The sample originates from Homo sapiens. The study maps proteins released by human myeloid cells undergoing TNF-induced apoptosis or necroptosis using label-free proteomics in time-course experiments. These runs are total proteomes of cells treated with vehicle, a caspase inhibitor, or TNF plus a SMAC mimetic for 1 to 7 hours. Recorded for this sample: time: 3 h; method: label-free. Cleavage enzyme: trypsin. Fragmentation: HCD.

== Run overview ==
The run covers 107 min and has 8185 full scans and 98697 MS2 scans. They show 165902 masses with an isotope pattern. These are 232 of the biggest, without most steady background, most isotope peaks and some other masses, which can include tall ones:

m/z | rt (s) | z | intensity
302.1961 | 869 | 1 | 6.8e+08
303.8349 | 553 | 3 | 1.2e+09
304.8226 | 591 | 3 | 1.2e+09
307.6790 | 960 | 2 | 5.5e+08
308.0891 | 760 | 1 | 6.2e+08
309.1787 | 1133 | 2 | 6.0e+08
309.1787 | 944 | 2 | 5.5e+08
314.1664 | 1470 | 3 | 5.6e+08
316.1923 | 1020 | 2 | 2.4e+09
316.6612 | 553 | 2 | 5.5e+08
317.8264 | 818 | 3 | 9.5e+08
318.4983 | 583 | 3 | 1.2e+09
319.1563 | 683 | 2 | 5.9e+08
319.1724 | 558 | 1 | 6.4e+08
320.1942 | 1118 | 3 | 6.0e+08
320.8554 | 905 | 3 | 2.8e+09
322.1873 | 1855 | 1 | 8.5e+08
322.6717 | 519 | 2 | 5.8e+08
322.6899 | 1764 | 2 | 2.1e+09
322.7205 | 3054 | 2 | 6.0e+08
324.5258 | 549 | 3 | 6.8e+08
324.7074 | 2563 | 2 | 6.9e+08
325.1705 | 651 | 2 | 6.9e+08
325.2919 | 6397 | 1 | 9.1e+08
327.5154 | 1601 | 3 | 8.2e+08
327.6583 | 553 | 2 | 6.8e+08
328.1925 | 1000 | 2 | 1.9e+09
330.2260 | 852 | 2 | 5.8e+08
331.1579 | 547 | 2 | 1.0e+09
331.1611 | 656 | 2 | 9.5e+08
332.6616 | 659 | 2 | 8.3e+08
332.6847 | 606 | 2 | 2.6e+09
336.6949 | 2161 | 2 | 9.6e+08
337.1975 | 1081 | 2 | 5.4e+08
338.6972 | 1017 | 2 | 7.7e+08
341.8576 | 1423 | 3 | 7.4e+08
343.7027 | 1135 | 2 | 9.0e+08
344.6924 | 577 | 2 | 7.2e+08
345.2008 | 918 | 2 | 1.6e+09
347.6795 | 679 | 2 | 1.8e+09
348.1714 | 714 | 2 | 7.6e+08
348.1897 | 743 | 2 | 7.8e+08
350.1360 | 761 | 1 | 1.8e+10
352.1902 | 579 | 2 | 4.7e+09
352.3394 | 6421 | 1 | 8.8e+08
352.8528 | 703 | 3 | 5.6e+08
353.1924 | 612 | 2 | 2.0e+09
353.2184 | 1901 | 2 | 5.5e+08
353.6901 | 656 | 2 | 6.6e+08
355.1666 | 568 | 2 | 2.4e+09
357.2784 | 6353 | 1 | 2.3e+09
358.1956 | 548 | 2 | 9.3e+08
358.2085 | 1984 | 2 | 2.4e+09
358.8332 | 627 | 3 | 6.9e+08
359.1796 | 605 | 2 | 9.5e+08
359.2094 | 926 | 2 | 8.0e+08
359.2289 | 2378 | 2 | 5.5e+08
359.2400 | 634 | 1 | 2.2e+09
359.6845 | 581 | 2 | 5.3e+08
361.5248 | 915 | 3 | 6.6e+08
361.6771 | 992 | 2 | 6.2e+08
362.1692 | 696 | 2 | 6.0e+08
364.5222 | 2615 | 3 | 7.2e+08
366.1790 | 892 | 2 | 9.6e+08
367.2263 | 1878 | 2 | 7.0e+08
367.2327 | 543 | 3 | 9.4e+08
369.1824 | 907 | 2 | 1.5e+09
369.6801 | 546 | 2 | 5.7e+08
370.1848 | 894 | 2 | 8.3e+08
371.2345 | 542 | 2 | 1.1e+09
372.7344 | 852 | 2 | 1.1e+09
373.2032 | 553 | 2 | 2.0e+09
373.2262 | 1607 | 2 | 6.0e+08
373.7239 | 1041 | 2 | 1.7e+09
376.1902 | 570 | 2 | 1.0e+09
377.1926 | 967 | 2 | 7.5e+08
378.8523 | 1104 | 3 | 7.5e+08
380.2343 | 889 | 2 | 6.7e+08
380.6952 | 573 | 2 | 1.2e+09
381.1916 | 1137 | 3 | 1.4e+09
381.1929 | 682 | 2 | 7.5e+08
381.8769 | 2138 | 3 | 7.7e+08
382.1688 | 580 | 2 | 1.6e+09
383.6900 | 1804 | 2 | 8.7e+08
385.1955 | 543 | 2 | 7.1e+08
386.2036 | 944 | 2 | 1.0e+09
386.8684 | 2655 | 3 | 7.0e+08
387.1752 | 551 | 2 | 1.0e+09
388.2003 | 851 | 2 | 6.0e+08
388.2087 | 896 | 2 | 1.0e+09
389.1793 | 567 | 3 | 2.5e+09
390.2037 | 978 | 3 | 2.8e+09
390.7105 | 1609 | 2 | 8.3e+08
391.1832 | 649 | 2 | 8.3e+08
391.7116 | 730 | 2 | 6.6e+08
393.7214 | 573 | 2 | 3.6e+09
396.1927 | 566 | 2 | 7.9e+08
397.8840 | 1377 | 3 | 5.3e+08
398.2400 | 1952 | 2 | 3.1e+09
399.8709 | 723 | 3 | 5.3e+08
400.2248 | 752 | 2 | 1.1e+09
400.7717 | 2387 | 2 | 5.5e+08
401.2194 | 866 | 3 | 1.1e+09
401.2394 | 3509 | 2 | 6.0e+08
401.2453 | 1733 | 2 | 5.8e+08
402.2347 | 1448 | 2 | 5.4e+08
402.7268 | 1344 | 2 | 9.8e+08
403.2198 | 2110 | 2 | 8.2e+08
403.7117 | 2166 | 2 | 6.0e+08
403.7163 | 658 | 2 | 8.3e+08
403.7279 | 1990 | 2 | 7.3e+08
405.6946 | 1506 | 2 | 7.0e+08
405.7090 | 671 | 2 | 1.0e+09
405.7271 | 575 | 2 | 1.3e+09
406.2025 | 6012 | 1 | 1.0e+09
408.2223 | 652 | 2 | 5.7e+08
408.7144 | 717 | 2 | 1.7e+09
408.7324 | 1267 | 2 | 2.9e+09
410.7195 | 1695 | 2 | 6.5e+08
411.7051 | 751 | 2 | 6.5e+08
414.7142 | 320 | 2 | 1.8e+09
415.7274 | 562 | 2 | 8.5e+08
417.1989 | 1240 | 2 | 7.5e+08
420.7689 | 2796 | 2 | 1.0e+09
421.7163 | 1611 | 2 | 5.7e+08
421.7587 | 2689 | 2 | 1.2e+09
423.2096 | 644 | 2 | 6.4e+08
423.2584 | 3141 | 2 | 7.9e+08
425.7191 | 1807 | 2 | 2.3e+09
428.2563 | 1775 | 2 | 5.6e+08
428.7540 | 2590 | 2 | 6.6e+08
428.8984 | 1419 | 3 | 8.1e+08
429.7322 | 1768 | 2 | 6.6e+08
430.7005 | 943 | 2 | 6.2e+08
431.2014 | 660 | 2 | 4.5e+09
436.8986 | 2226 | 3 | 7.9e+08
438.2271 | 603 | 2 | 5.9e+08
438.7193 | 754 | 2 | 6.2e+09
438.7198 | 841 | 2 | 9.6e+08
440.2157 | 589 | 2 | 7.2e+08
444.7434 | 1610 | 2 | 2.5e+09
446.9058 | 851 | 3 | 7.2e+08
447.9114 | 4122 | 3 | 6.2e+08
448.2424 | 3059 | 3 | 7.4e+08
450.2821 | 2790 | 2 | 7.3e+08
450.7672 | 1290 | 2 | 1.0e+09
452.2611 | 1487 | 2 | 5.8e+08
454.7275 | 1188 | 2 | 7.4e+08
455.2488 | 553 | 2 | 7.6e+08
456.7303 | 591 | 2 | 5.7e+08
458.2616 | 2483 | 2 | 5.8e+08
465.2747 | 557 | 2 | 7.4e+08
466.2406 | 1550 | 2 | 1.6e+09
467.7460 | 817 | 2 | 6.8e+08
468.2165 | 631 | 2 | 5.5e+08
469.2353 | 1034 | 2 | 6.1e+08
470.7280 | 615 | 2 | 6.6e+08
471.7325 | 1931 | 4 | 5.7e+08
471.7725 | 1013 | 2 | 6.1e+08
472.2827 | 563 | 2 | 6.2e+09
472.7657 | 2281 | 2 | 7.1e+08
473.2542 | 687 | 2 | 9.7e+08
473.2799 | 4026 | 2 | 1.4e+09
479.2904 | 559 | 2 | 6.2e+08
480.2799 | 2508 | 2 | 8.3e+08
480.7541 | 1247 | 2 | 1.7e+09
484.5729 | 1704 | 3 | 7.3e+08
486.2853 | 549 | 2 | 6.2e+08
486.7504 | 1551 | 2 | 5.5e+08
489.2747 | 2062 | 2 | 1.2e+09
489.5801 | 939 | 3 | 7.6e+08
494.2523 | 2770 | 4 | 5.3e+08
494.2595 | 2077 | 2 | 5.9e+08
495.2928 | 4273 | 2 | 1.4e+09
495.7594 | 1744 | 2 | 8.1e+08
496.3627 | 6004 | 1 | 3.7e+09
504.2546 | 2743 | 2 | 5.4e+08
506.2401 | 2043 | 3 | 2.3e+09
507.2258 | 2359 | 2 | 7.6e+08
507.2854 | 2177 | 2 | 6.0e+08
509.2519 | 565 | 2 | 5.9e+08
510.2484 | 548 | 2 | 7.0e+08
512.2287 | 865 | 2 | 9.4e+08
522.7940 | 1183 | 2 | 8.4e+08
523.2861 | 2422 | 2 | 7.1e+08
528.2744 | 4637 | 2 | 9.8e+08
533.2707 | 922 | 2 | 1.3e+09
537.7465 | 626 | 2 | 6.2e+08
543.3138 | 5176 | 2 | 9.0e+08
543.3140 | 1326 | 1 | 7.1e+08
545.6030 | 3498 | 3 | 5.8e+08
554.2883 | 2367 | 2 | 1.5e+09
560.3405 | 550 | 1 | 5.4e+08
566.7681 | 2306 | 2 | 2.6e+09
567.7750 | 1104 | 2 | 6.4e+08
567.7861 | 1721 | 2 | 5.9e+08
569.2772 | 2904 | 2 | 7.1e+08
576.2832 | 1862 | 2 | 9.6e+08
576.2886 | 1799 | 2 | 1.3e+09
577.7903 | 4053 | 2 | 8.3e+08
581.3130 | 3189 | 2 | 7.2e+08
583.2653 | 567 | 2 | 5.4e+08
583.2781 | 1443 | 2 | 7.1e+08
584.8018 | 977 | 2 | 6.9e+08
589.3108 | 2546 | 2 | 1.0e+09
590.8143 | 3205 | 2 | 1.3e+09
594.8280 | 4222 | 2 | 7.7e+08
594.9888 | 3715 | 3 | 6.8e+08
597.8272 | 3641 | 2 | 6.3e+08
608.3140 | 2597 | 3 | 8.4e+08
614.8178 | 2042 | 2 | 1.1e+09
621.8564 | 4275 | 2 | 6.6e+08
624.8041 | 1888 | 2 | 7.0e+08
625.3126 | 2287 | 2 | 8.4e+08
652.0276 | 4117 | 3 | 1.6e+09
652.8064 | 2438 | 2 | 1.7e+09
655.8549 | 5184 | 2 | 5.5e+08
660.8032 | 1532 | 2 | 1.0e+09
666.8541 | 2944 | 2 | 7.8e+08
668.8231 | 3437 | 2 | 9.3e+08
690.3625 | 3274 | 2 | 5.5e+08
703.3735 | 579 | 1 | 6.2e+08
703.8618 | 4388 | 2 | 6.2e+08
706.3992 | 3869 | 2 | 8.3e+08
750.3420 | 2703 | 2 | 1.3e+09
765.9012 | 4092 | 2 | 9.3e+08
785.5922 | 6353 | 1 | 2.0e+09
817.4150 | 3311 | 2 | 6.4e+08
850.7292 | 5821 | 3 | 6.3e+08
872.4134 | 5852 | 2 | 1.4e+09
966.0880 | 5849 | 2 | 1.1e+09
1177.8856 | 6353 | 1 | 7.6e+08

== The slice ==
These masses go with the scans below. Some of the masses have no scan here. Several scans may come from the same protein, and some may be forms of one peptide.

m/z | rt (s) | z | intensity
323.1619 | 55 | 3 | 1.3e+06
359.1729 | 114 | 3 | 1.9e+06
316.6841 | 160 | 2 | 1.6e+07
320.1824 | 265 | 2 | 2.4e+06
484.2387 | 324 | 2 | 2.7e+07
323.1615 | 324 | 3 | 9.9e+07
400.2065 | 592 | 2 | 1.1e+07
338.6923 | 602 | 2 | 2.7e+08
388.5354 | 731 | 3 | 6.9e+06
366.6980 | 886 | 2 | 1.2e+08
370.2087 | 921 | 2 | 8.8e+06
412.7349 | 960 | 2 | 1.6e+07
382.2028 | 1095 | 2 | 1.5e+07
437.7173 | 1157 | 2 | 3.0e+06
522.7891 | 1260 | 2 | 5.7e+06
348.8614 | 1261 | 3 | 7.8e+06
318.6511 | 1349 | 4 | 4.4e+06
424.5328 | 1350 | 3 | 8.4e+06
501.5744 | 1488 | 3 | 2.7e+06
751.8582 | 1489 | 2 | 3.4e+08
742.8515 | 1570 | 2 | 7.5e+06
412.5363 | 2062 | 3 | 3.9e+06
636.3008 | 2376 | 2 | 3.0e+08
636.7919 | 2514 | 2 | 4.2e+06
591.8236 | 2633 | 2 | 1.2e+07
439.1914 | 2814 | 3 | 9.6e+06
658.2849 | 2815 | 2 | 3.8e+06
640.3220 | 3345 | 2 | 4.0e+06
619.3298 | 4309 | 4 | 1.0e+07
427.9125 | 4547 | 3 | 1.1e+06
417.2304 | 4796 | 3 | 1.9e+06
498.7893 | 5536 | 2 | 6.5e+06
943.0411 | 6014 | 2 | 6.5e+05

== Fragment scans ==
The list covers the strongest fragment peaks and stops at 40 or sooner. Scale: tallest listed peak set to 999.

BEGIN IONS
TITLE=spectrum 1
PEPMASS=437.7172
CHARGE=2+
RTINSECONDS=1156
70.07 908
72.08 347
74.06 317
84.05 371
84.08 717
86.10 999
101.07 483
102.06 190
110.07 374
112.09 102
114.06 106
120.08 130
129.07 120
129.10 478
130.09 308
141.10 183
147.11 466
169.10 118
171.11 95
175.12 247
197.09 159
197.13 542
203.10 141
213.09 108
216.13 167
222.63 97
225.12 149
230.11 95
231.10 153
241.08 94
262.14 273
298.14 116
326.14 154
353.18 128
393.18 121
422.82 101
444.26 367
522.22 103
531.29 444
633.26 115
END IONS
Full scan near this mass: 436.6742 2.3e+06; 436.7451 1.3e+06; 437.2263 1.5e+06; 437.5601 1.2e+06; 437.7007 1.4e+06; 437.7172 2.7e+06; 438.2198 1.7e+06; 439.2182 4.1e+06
Top hit: [Acetyl]-ATESPATR
P(correct): 0.99
Ion assignments:
y1 175.12
y4 444.26
y4^2 222.63
y5 531.29
b1 114.06
b2-H2O 197.09
b3-H2O 326.14
immonium P 70.07
immonium T 74.06
immonium E-H2O 84.05
immonium E 102.06
immonium R-NH3 112.09

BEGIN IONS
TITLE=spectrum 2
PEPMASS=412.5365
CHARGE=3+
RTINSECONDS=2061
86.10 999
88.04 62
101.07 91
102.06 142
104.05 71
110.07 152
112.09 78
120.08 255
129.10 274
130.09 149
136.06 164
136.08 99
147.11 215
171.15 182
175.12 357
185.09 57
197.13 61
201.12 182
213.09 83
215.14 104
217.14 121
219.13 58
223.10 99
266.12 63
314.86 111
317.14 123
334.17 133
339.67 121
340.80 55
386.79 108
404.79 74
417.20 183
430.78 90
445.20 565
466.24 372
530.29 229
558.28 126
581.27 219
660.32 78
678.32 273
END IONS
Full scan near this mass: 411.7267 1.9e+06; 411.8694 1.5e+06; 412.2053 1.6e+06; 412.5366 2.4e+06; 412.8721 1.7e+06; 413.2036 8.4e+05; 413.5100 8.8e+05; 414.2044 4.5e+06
Top hit: RC[Carbamidomethyl]QLPDGSFR
P(correct): 0.99
Ion assignments:
y1 175.12
y4 466.24
y5 581.27
y6 678.32
y6^2 339.67
b2 317.14
b3 445.20
b3^2 223.10
b4 558.28
y6-H2O 660.32
a3 417.20
a4 530.29
int PD-CO 185.09
int PD 213.09
immonium L/I 86.10
immonium D 88.04
immonium Q 101.07
immonium R-NH3 112.09
immonium F 120.08

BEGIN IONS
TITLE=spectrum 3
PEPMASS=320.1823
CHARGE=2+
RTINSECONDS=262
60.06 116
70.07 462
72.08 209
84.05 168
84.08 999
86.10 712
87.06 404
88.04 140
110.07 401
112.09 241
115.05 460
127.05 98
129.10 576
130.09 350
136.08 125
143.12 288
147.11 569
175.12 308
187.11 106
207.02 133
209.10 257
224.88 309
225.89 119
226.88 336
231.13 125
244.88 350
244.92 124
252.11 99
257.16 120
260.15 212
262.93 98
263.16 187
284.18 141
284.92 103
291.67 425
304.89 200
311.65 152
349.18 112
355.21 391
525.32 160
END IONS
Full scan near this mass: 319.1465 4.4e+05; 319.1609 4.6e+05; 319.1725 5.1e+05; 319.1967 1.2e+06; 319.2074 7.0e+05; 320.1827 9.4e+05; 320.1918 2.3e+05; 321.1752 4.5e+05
Top hit: GGGIAHK
P(correct): 0.95
Ion assignments:
y1 147.11
y2 284.18
y3 355.21
y5 525.32
y5^2 263.16
y6^2 291.67
b2 115.05
y1-H2O 129.10
y1-NH3 130.09
a2 87.06
immonium K-NH3 84.08
immonium L/I 86.10
immonium H 110.07

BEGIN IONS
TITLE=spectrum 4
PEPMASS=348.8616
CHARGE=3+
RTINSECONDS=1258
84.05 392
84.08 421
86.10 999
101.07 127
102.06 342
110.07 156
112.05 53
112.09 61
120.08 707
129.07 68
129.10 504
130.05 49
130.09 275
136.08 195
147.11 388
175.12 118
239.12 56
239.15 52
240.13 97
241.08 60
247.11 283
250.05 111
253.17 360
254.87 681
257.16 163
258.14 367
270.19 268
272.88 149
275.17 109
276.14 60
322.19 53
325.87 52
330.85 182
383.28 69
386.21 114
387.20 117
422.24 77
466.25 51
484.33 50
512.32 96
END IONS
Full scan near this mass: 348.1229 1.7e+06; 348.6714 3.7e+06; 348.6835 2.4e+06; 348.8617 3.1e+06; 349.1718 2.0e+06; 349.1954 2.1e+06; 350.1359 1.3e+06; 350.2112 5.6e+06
Top hit: LRLEEEQK
P(correct): 0.99
Ion assignments:
y1 147.11
y2 275.17
y7^2 466.25
b2 270.19
b3 383.28
b4 512.32
y1-H2O 129.10
y1-NH3 130.09
y2-H2O 257.16
y2-NH3 258.14
y3-H2O 386.21
b2-NH3 253.17
a4 484.33
immonium E-H2O 84.05
immonium K-NH3 84.08
immonium L/I 86.10
immonium Q 101.07
immonium E 102.06
immonium R-NH3 112.09

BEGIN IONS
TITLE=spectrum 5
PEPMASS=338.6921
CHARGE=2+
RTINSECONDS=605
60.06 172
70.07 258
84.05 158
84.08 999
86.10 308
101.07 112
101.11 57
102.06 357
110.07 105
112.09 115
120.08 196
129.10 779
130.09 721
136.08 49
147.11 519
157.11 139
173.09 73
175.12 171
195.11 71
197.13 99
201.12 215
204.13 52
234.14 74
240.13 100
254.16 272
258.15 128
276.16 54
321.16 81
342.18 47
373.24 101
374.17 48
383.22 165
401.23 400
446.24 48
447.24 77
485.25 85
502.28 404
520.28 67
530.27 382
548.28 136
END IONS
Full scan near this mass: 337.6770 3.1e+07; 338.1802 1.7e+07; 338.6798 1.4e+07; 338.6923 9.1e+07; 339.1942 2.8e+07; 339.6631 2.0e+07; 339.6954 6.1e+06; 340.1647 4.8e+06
Top hit: unidentified

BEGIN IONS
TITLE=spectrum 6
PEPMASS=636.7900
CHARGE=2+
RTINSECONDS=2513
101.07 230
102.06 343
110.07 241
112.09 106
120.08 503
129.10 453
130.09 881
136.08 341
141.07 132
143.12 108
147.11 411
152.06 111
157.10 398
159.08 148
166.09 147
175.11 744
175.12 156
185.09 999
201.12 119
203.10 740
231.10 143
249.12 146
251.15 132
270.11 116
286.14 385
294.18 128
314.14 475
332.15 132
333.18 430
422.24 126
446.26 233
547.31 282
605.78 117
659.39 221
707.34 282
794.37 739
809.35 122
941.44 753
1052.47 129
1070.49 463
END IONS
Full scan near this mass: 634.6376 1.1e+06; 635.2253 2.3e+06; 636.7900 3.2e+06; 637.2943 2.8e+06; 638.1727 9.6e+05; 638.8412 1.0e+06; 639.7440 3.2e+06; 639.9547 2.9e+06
Top hit: TTQ[Deamidated]FSC[Carbamidomethyl]TLGEK
P(correct): 0.99
Ion assignments:
y1 147.11
y3 333.18
y4 446.26
y5 547.31
y6 707.34
y7 794.37
y8 941.44
y9 1070.49
b2 203.10
b3 332.15
y1-H2O 129.10
y1-NH3 130.09
y9-H2O 1052.47
b2-H2O 185.09
b3-H2O 314.14
a2 175.11
int TQ[Deamidated] 231.10
immonium E 102.06
immonium F 120.08

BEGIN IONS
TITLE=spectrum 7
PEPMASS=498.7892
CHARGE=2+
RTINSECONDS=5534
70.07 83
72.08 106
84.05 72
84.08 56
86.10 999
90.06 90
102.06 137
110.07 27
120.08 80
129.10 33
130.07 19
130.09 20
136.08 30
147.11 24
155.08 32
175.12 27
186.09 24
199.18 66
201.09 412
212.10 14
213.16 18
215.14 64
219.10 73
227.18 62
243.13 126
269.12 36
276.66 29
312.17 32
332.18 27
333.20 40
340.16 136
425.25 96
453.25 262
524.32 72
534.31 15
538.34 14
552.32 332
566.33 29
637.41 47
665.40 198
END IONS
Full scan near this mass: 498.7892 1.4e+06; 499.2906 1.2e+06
Top hit: PGGGALVLLEA
P(correct): 0.99
Ion assignments:
y1 90.06
y2 219.10
y3 332.18
b2 155.08
b3 212.10
b4 269.12
b5 340.16
b6 453.25
b7 552.32
b8 665.40
y2-H2O 201.09
b7-H2O 534.31
a5 312.17
a6 425.25
a7 524.32
a8 637.41
int GGA 186.09
int LL-CO 199.18
int LV 213.16
int LE-CO 215.14
int LL 227.18
int LE 243.13
immonium P 70.07
immonium V 72.08
immonium E-H2O 84.05
immonium L/I 86.10
immonium E 102.06

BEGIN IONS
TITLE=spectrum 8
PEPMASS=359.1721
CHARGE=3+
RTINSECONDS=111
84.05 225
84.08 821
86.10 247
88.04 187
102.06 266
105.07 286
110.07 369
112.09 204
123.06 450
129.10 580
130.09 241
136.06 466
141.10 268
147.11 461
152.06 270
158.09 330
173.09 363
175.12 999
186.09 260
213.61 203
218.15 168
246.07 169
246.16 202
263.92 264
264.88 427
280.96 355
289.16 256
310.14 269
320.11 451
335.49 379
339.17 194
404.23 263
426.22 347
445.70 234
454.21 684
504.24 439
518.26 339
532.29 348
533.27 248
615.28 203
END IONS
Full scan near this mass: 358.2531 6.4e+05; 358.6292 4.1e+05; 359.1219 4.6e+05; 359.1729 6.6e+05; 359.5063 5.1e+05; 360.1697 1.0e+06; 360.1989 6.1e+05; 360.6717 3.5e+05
Top hit: APTENHHNR
P(correct): 0.99
Ion assignments:
y1 175.12
y2 289.16
y3 426.22
y3^2 213.61
y5^2 339.17
y7^2 454.21
y8^3 335.49
y1-NH3 158.09
y7-NH3^2 445.70
a2 141.10
immonium E-H2O 84.05
immonium E 102.06
immonium H 110.07
immonium R-NH3 112.09

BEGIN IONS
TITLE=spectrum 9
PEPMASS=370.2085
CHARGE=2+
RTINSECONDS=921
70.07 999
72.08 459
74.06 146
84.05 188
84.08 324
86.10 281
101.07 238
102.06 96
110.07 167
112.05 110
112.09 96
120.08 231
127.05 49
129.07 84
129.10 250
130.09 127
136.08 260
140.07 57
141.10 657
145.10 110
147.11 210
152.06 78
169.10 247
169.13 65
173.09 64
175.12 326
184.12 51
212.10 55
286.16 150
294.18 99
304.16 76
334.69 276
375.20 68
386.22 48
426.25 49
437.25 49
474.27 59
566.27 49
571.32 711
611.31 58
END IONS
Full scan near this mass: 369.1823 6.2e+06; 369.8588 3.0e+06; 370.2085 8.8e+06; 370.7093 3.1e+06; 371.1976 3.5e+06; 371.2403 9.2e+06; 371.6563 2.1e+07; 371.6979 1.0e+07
Top hit: APPVAER
P(correct): 0.99
Ion assignments:
y1 175.12
y2 304.16
y3 375.20
y4 474.27
y5 571.32
y5^2 286.16
y6^2 334.69
b2 169.10
a2 141.10
int PPV 294.18
immonium P 70.07
immonium V 72.08
immonium E-H2O 84.05
immonium E 102.06
immonium R-NH3 112.09

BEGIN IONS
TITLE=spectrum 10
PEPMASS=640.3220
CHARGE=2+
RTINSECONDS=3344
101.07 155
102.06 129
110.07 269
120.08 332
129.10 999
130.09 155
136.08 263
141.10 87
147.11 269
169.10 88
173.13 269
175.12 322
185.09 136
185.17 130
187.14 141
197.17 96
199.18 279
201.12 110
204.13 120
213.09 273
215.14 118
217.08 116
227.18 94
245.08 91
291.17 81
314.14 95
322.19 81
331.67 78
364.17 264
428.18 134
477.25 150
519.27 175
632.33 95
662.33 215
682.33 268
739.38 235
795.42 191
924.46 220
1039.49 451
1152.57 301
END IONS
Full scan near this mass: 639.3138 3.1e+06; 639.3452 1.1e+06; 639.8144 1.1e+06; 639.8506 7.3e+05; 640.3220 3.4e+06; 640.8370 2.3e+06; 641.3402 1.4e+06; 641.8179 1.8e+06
Top hit: PDTNIVYLC[Carbamidomethyl]GK
P(correct): 0.99
Ion assignments:
y1 147.11
y2 204.13
y3 364.17
y4 477.25
y6 739.38
b2 213.09
b3 314.14
b4 428.18
y1-H2O 129.10
y1-NH3 130.09
a2 185.09
immonium Y 136.08

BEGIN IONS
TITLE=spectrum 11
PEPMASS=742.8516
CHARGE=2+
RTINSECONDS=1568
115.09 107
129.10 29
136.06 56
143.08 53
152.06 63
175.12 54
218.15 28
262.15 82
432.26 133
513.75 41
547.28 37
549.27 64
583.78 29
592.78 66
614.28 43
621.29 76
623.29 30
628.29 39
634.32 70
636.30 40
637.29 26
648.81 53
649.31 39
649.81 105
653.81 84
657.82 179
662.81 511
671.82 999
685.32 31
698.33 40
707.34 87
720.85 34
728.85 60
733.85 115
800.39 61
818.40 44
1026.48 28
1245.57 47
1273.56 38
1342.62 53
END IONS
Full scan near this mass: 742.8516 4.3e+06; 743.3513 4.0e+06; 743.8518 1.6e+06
Top hit: AAPEASGT[Dehydrated]PSSDAVSR
P(correct): 0.35
Other contenders: AAPE[Dehydrated]ASGTPSSDAVSR - 0.30; AAPEAS[Dehydrated]GTPSSDAVSR - 0.20
Same sequence; the site is what is uncertain.
Ion assignments (top candidate):
y1 175.12
y2 262.15
y4 432.26
y5 547.28
y6 634.32
y8 818.40
y13 1245.57
y13^2 623.29
y14 1342.62
y14^2 671.82
y15^2 707.34
b2 143.08
y8-H2O 800.39
y13-H2O^2 614.28
y14-H2O^2 662.81
y15-H2O^2 698.33
a2 115.09
p-H2O^2 733.85

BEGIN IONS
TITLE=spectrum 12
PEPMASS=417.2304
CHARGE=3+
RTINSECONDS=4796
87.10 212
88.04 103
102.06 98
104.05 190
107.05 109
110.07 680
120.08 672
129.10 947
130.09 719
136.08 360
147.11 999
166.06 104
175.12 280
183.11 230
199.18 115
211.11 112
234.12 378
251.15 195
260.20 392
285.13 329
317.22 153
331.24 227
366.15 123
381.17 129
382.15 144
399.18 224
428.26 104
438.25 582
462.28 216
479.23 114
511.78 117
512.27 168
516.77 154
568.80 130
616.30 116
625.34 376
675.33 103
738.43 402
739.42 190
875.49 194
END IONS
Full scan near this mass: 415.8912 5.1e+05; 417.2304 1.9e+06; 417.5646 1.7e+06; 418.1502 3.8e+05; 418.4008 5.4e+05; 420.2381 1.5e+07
Top hit: LNFHLYMALK
P(correct): 0.99
Ion assignments:
y1 147.11
y2 260.20
y3 331.24
y4 462.28
y6 738.43
y7 875.49
y7^2 438.25
y8^2 511.78
y9^2 568.80
b4 512.27
b5 625.34
y1-H2O 129.10
y1-NH3 130.09
b2-NH3 211.11
int HL 251.15
int FH 285.13
int YMA 366.15
int NFH 399.18
int LYMA 479.23
immonium M 104.05
immonium H 110.07
immonium F 120.08
immonium Y 136.08

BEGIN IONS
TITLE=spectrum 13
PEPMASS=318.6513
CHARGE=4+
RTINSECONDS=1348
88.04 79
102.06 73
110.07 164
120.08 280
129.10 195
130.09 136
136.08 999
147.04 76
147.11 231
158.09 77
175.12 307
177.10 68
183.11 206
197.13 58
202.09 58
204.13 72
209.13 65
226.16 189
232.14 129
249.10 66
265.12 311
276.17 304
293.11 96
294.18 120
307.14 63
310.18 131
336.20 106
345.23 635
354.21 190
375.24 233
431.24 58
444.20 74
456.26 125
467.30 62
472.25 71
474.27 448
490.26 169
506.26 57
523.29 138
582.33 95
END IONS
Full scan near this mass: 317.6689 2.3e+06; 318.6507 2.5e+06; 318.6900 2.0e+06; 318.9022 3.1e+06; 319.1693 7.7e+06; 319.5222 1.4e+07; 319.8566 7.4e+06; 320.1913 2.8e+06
Top hit: TEHAEFLHC[Carbamidomethyl]K
P(correct): 0.90
Ion assignments:
y1 147.11
y2 307.14
y3 444.20
y1-H2O 129.10
y1-NH3 130.09
immonium E 102.06
immonium H 110.07
immonium F 120.08
Apparently also in the isolation window: KPQLDVTR [z=3] - y1 175.12, b2 226.16, y2 276.17, b3 354.21, y3 375.24, b4 467.30, y4 490.26, b5 582.33

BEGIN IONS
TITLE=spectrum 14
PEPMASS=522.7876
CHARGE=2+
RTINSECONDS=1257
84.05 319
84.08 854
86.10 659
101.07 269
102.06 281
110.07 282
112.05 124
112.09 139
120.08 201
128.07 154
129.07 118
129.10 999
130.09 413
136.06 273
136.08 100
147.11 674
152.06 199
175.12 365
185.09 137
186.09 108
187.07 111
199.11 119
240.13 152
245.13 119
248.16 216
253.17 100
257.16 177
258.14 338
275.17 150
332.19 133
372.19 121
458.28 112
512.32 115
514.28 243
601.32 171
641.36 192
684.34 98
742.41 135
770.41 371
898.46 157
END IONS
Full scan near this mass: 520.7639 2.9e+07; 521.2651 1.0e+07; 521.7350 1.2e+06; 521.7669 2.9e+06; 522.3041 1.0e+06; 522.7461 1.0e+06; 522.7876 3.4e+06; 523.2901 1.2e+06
Same neutral mass as scan 4, in a different charge state and at about the same time. The peaks in common include scan 4's b4, y1 and y2.
Top hit: LRLEEEQK
P(correct): 0.95
Ion assignments:
y1 147.11
y2 275.17
b4 512.32
b5 641.36
b6 770.41
b7 898.46
y1-H2O 129.10
y1-NH3 130.09
y2-H2O 257.16
y2-NH3 258.14
b2-NH3 253.17
a6 742.41
p-NH3^2 514.28
immonium E-H2O 84.05
immonium K-NH3 84.08
immonium L/I 86.10
immonium Q 101.07
immonium E 102.06
immonium R-NH3 112.09

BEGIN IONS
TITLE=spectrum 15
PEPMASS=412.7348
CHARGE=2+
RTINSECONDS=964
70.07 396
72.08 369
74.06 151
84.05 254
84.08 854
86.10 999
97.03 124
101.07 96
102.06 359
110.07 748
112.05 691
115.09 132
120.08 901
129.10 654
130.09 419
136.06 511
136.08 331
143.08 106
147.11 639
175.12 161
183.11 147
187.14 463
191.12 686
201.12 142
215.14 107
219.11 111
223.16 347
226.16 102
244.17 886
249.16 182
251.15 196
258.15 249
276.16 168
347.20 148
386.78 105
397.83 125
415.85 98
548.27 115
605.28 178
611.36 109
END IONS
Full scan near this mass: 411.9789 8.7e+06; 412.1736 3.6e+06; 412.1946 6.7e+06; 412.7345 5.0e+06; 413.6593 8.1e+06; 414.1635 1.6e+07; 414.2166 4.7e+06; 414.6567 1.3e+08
Top hit: HIQGLEK
P(correct): 0.75
Other contenders: HIIENAK - 0.10; HLAGEVAK - 0.10
More than one peptide fits the precursor and some of the fragments.
Ion assignments (top candidate):
y1 147.11
y2 276.16
b2 251.15
y1-H2O 129.10
y1-NH3 130.09
y2-H2O 258.15
a2 223.16
immonium E-H2O 84.05
immonium K-NH3 84.08
immonium L/I 86.10
immonium Q 101.07
immonium E 102.06
immonium H 110.07

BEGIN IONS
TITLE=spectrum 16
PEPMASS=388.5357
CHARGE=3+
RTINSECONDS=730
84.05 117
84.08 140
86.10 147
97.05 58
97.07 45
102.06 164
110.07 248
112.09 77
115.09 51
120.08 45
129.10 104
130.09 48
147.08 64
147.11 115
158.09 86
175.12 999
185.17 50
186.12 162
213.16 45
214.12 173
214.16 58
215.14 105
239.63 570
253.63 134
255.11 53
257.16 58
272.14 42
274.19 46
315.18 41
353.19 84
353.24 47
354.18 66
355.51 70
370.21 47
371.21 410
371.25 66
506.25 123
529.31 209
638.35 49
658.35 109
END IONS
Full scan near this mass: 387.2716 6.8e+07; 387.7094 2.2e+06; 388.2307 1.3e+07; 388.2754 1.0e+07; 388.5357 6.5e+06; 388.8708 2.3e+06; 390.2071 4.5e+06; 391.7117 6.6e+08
Top hit: DRPHEGTRPV
P(correct): 0.99
Ion assignments:
y2 215.14
y3^2 186.12
y5 529.31
y6 658.35
b2 272.14
b4 506.25
b4^2 253.63
b2-NH3 255.11
int GTR 315.18
immonium E-H2O 84.05
immonium E 102.06
immonium H 110.07
immonium R-NH3 112.09

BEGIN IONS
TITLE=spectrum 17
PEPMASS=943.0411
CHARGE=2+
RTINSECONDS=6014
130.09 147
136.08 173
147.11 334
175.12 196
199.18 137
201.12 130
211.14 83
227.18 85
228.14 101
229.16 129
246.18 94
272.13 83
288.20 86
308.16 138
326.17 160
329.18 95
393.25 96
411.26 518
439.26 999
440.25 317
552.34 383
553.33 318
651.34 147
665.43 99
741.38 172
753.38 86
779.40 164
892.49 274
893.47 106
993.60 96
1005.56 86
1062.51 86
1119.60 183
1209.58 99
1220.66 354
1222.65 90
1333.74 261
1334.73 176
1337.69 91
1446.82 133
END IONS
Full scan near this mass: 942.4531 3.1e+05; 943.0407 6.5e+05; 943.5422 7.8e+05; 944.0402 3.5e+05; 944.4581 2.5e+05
Top hit: [Gln->pyro-Glu]-QTLILLTNLLQEEFVK
P(correct): 0.99
Ion assignments:
y1 147.11
y2 246.18
y3 393.25
y5 651.34
y6 779.40
y7 892.49
y8 1005.56
y9 1119.60
y10 1220.66
y11 1333.74
y12 1446.82
b3 326.17
b4 439.26
b5 552.34
b9 993.60
y1-NH3 130.09
y2-NH3 229.16
b3-H2O 308.16
a4 411.26
int LI-CO 199.18
int LI 227.18
int NL 228.14
int LTN 329.18

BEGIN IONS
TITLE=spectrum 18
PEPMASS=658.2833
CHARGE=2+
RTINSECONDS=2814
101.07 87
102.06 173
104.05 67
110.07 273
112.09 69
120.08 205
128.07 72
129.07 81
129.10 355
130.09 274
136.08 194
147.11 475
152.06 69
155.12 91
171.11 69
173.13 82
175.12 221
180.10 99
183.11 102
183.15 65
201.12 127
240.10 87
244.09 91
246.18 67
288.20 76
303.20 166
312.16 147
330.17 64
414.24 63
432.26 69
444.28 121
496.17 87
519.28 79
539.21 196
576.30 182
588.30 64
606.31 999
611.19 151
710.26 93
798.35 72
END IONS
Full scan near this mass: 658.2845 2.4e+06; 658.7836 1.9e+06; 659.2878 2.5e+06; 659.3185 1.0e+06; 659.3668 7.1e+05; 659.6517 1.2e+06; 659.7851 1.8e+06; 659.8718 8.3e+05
Top hit: LSEIDVSSEGVK with an iron(III) ion in place of three protons (+52.911 Da); the site is not settled
P(correct): 0.90
Ion assignments:
y1 147.11
y2 246.18
y3 303.20
y5 519.28
y6 606.31
b2 201.12
b4 496.17
b5 611.19
b6 710.26
y1-H2O 129.10
y1-NH3 130.09
y4-H2O 414.24
y6-H2O 588.30
b2-H2O 183.11
a2 173.13
immonium E 102.06

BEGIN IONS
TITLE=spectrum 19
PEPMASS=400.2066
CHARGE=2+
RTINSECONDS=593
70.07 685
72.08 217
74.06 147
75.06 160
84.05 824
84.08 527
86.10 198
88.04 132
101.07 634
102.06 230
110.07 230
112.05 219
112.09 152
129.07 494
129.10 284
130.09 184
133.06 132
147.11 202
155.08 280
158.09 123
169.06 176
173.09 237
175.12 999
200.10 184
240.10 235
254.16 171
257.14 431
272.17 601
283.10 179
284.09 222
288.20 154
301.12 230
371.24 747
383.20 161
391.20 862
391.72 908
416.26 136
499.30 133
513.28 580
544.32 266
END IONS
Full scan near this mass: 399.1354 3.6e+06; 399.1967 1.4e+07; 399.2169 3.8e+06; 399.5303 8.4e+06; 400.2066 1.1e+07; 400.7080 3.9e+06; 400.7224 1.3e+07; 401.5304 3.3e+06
Top hit: QGDQPVR
P(correct): 0.95
Ion assignments:
y1 175.12
y3 371.24
y4 499.30
b3 301.12
b2-NH3 169.06
b3-H2O 283.10
b3-NH3 284.09
a1 101.07
a2 158.09
p-H2O^2 391.20
immonium P 70.07
immonium V 72.08
immonium Q-NH3 84.05
immonium D 88.04
immonium R-NH3 112.09

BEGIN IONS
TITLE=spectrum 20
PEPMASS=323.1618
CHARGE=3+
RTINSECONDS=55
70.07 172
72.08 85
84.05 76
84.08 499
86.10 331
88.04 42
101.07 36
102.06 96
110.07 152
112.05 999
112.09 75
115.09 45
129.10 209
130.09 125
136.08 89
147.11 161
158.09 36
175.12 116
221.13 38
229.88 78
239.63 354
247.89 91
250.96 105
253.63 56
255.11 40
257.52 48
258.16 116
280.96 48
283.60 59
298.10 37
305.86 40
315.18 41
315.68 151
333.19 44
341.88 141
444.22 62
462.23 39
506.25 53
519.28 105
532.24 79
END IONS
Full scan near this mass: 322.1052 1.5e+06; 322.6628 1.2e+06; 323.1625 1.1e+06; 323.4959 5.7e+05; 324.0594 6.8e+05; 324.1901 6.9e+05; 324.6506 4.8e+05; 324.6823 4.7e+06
Against scan 16, the neutral mass is about 196.12 Da lighter. The peaks in common include that scan's b4 and b4^2. Moved by the same mass: scan 16's y5 to 333.19 (y3 here), y6 to 462.23 (y4 here).
Top hit: DRPHEGTR
P(correct): 0.65
Ion assignments:
y1 175.12
y3 333.19
y4 462.23
b4 506.25
b4^2 253.63
y1-NH3 158.09
y2-H2O 258.16
y3-H2O 315.18
y4-H2O 444.22
b2-NH3 255.11
a1 88.04
immonium P 70.07
immonium E-H2O 84.05
immonium E 102.06
immonium H 110.07
immonium R-NH3 112.09

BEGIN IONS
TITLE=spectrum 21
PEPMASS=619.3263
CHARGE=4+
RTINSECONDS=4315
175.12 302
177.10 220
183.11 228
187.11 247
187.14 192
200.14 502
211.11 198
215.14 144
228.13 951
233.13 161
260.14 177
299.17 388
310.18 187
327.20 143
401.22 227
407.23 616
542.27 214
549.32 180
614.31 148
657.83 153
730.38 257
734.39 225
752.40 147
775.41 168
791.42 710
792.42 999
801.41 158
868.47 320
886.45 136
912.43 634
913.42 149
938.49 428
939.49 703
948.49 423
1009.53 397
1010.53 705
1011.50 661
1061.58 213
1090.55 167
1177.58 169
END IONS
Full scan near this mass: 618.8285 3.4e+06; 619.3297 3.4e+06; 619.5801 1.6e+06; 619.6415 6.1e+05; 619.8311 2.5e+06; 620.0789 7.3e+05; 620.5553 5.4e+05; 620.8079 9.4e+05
Top hit: VSSSIQHPETPLHISGFHLPYK
P(correct): 0.90
Ion assignments:
y2 310.18
y3 407.23
y8 948.49
y9 1061.58
y15^2 868.47
y19^3 734.39
y21^3 792.42
b2 187.11

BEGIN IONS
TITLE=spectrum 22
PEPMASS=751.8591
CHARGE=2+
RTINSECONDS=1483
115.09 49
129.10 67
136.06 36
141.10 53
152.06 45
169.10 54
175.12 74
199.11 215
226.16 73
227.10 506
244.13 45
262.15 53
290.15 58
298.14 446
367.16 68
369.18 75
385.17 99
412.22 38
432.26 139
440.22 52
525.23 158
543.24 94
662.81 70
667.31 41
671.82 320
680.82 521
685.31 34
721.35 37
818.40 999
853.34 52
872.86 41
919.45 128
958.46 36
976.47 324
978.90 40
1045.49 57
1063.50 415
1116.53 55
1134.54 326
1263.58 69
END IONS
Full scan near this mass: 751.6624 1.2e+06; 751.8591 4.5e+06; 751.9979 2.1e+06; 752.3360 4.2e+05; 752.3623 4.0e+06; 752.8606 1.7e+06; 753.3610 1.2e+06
Top hit: AAPEASGTPSSDAVSR
P(correct): 0.99
Ion assignments:
y1 175.12
y2 262.15
y4 432.26
y7 721.35
y8 818.40
y9 919.45
y10 976.47
y11 1063.50
y12 1134.54
y13 1263.58
y14^2 680.82
b4 369.18
b5 440.22
b8 685.31
y10-H2O 958.46
y11-H2O 1045.49
y12-H2O 1116.53
y14-H2O^2 671.82
b8-H2O 667.31
a2 115.09
a5 412.22
int AP-CO 141.10
int AP 169.10
int TP 199.11
int PE 227.10
int APE 298.14
int PEAS 385.17
int PEASGT 543.24

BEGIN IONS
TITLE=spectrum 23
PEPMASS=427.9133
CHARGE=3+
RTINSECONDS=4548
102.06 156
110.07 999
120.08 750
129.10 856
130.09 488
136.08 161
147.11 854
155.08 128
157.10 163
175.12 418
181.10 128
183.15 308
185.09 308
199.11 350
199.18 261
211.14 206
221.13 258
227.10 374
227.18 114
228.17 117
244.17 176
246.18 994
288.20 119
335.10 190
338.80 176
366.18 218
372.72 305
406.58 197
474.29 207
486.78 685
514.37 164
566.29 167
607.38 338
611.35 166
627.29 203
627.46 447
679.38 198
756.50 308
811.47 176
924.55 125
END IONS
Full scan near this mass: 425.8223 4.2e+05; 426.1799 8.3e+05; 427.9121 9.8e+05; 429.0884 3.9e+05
Top hit: M[Oxidation]PLLSLHLDVK
P(correct): 0.99
Ion assignments:
y1 147.11
y2 246.18
y4 474.29
y5 611.35
y7 811.47
y8 924.55
y1-H2O 129.10
y1-NH3 130.09
y2-H2O 228.17
b2-CH4SO 181.10
b6-CH4SO 607.38
p-CH4SO^3 406.58
int HLD 366.18
immonium H 110.07

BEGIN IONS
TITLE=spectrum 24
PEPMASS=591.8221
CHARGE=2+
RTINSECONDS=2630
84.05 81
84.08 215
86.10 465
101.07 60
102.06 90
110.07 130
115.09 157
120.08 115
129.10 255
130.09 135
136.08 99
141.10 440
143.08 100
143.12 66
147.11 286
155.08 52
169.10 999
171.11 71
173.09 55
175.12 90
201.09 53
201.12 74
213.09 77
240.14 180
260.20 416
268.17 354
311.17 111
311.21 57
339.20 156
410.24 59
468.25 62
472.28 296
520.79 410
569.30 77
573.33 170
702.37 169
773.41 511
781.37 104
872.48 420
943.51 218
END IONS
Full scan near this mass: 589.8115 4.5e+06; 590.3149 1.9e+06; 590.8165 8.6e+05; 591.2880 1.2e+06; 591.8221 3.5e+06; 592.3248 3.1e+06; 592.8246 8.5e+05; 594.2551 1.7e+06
Top hit: AAPAVAETPDIK
P(correct): 0.99
Ion assignments:
y1 147.11
y2 260.20
y4 472.28
y5 573.33
y6 702.37
y7 773.41
y8 872.48
y9 943.51
y10^2 520.79
b2 143.08
b3 240.14
b4 311.17
b5 410.24
y1-H2O 129.10
y1-NH3 130.09
a2 115.09
int AP-CO 141.10
int AV-CO 143.12
int AP 169.10
int AV 171.11
int AE-CO 173.09
int AE 201.09
int PD 213.09
int PAV 268.17
int APAV 339.20
int PAVAE 468.25
int PAVAET 569.30
immonium E-H2O 84.05
immonium K-NH3 84.08
immonium L/I 86.10
immonium E 102.06

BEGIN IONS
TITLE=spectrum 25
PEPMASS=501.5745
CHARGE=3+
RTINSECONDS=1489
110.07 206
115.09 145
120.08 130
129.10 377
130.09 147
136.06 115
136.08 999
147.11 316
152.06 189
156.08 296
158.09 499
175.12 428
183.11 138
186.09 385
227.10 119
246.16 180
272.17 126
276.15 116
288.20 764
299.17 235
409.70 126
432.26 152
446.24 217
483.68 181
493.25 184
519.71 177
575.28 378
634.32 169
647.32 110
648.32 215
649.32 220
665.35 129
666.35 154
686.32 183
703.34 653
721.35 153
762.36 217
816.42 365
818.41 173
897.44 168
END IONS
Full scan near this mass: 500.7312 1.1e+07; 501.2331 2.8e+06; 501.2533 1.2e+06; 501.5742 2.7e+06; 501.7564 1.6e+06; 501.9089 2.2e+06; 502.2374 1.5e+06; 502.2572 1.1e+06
Same neutral mass as scan 22, at another charge and at about the same time. Shared peaks include that scan's y1, y4, y7 and y8.
Top hit: AAPEASGTPSSDAVSR
P(correct): 0.90
Ion assignments:
y1 175.12
y4 432.26
y6 634.32
y7 721.35
y8 818.41
y8^2 409.70
y1-NH3 158.09
y7-H2O 703.34
a2 115.09

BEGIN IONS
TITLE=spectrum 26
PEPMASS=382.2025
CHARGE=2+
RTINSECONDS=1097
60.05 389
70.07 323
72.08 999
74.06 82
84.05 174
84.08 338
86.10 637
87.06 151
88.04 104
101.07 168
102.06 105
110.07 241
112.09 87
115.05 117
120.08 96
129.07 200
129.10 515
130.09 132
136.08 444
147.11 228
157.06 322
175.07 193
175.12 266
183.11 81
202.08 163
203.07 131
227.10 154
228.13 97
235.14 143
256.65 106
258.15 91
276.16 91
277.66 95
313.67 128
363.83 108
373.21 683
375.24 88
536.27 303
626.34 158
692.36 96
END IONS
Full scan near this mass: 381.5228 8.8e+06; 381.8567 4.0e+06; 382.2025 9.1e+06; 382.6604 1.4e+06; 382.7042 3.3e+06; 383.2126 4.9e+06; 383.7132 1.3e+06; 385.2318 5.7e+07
Top hit: AGVYPEK
P(correct): 0.99
Ion assignments:
y1 147.11
y2 276.16
y3 373.21
y4 536.27
y6 692.36
b2 129.07
b3 228.13
y1-H2O 129.10
y1-NH3 130.09
y2-H2O 258.15
a2 101.07
int PE 227.10
immonium P 70.07
immonium V 72.08
immonium E-H2O 84.05
immonium K-NH3 84.08
immonium E 102.06
immonium Y 136.08

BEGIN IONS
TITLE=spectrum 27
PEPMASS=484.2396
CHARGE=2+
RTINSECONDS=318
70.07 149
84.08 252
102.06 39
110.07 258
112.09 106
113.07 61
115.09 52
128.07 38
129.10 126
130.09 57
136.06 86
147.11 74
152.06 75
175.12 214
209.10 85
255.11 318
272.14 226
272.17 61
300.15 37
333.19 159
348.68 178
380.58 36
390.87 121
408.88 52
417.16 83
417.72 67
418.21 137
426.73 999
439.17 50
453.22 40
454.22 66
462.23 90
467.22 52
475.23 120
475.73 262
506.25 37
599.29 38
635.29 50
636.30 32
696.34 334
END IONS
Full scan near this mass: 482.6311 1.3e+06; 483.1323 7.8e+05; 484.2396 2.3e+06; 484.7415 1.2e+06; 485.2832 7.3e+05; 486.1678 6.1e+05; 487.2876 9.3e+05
Relative to scan 16, the neutral mass is about 196.12 Da lighter. The peaks in common include that scan's b2 and b4. Moved by the same mass: scan 16's y5 to 333.19 (y3 here), y6 to 462.23 (y4 here).
Top hit: DRPHEGTR
P(correct): 0.99
Ion assignments:
y1 175.12
y3 333.19
y4 462.23
y5 599.29
y5^2 300.15
y6 696.34
y6^2 348.68
y7^2 426.73
b2 272.14
b4 506.25
b5 635.29
y7-H2O^2 417.72
y7-NH3^2 418.21
b2-NH3 255.11
p-H2O^2 475.23
p-NH3^2 475.73
immonium P 70.07
immonium E 102.06
immonium H 110.07
immonium R-NH3 112.09

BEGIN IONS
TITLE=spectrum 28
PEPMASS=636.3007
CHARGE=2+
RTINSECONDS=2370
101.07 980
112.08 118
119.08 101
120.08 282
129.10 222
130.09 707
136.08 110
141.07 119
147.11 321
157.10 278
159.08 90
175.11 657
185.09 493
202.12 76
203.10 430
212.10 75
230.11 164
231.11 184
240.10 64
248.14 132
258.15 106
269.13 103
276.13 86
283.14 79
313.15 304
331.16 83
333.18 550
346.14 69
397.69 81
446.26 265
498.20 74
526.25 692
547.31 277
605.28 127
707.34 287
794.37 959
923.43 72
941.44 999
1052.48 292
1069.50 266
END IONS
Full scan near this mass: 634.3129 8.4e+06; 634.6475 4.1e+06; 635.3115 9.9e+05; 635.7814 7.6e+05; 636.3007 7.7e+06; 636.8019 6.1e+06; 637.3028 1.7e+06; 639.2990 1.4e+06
Compared with scan 6, this peptide measures about 0.98 Da lighter. The peaks in common include that scan's b2, y1, y3, y4, y5, y6, y7 and y8. Shifted by that mass: that scan's b3 to 331.16, y9 to 1069.50.
Top hit: TTQFSC[Carbamidomethyl]TLGEK
P(correct): 0.99
Ion assignments:
y1 147.11
y3 333.18
y4 446.26
y5 547.31
y6 707.34
y7 794.37
y7^2 397.69
y8 941.44
y9 1069.50
b2 203.10
b3 331.16
y1-H2O 129.10
y1-NH3 130.09
y2-H2O 258.15
y8-H2O 923.43
y9-NH3 1052.48
y9-H2O^2 526.25
b2-H2O 185.09
b3-H2O 313.15
a2 175.11
int TQ-CO 202.12
int TQ-H2O 212.10
int TQ 230.11
int QF-CO 248.14
int QF 276.13
immonium Q 101.07
immonium F 120.08

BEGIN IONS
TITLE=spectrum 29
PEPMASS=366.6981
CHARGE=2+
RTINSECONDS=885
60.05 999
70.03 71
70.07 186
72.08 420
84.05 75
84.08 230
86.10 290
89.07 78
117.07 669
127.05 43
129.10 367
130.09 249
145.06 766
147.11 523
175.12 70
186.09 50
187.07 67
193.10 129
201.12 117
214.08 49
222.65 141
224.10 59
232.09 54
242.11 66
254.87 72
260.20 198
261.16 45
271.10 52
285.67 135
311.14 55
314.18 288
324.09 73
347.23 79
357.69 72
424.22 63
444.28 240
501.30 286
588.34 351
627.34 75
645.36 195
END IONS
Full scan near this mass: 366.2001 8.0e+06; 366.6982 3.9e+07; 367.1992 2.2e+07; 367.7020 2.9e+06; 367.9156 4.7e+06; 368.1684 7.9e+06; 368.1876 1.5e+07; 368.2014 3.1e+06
Top hit: SGSGPSLK
P(correct): 0.99
Ion assignments:
y1 147.11
y2 260.20
y3 347.23
y4 444.28
y4^2 222.65
y5 501.30
y6 588.34
y7 645.36
b2 145.06
b3 232.09
y1-H2O 129.10
y1-NH3 130.09
y6-H2O^2 285.67
y7-H2O 627.34
y7-H2O^2 314.18
b2-H2O 127.05
b3-H2O 214.08
b4-H2O 271.10
a1 60.05
a2 117.07
p-H2O^2 357.69
int SL 201.12
int SGP-H2O 224.10
int SGP 242.11
immonium P 70.07
immonium K-NH3 84.08
immonium L/I 86.10

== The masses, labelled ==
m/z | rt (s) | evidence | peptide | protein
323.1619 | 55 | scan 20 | DRPHEGTR (uncertain) | CORO1A, if the peptide is right
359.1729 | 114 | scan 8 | APTENHHNR | CCPG1
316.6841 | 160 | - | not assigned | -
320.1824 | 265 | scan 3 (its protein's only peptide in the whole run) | GGGIAHK | BCKDK (rests on one peptide)
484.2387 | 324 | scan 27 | DRPHEGTR | CORO1A
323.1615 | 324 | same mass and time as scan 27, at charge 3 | DRPHEGTR | CORO1A
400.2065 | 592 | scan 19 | QGDQPVR | ATP2A3
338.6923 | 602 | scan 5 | not assigned | -
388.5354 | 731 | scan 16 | DRPHEGTRPV | CORO1A
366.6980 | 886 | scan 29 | SGSGPSLK | SPN
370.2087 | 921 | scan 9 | APPVAER | STXBP3
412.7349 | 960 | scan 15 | HIQGLEK (uncertain) | EIF2D, if the peptide is right
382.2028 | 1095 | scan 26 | AGVYPEK | DNM2
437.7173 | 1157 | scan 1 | [Acetyl]-ATESPATR | GALK2
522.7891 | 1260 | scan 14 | LRLEEEQK | DDRGK1
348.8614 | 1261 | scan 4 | LRLEEEQK | DDRGK1
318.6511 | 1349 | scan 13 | TEHAEFLHC[Carbamidomethyl]K | DNM2
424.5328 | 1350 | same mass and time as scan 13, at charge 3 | TEHAEFLHC[Carbamidomethyl]K | DNM2
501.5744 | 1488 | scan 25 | AAPEASGTPSSDAVSR | CORO1A
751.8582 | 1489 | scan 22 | AAPEASGTPSSDAVSR | CORO1A
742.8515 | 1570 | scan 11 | AAPEASGT[Dehydrated]PSSDAVSR (site uncertain) | CORO1A
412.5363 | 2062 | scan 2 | RC[Carbamidomethyl]QLPDGSFR | SNRNP200
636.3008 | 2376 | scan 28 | TTQFSC[Carbamidomethyl]TLGEK | FABP5
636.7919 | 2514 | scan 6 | TTQ[Deamidated]FSC[Carbamidomethyl]TLGEK | FABP5
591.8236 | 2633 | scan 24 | AAPAVAETPDIK | RPS5
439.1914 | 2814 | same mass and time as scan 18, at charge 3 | LSEIDVSSEGVK, carrying an iron(III) ion in place of three protons (+52.911 Da) at an undetermined site | EFHD2
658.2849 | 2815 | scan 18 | LSEIDVSSEGVK + an iron(III) ion in place of three protons (+52.911 Da) (site open) | EFHD2
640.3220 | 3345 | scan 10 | PDTNIVYLC[Carbamidomethyl]GK | CORO1A
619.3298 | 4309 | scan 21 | VSSSIQHPETPLHISGFHLPYK | NOB1
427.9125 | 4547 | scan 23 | M[Oxidation]PLLSLHLDVK | COMMD8
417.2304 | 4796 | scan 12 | LNFHLYMALK | BYSL
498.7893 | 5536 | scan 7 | PGGGALVLLEA | GALK2
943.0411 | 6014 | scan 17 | [Gln->pyro-Glu]-QTLILLTNLLQEEFVK | NCAPD3

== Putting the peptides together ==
- Scans 1 and 7: 2 peptides of N-acetylgalactosamine kinase (GALK2, Q01415). These scans cover residues 2-9 and 448-458 of its 458 residues.
- Scans 10, 11, 16, 22, 25 and 27: 4 peptides of Coronin-1A (CORO1A, P31146). These scans cover residues 215-224, 277-287 and 417-432 of its 461 residues. Scan 20 may belong here too.
- Scans 13 and 26: 2 peptides of Dynamin-2 (DNM2, P50570). These scans cover residues 78-87 and 623-629 of its 870 residues.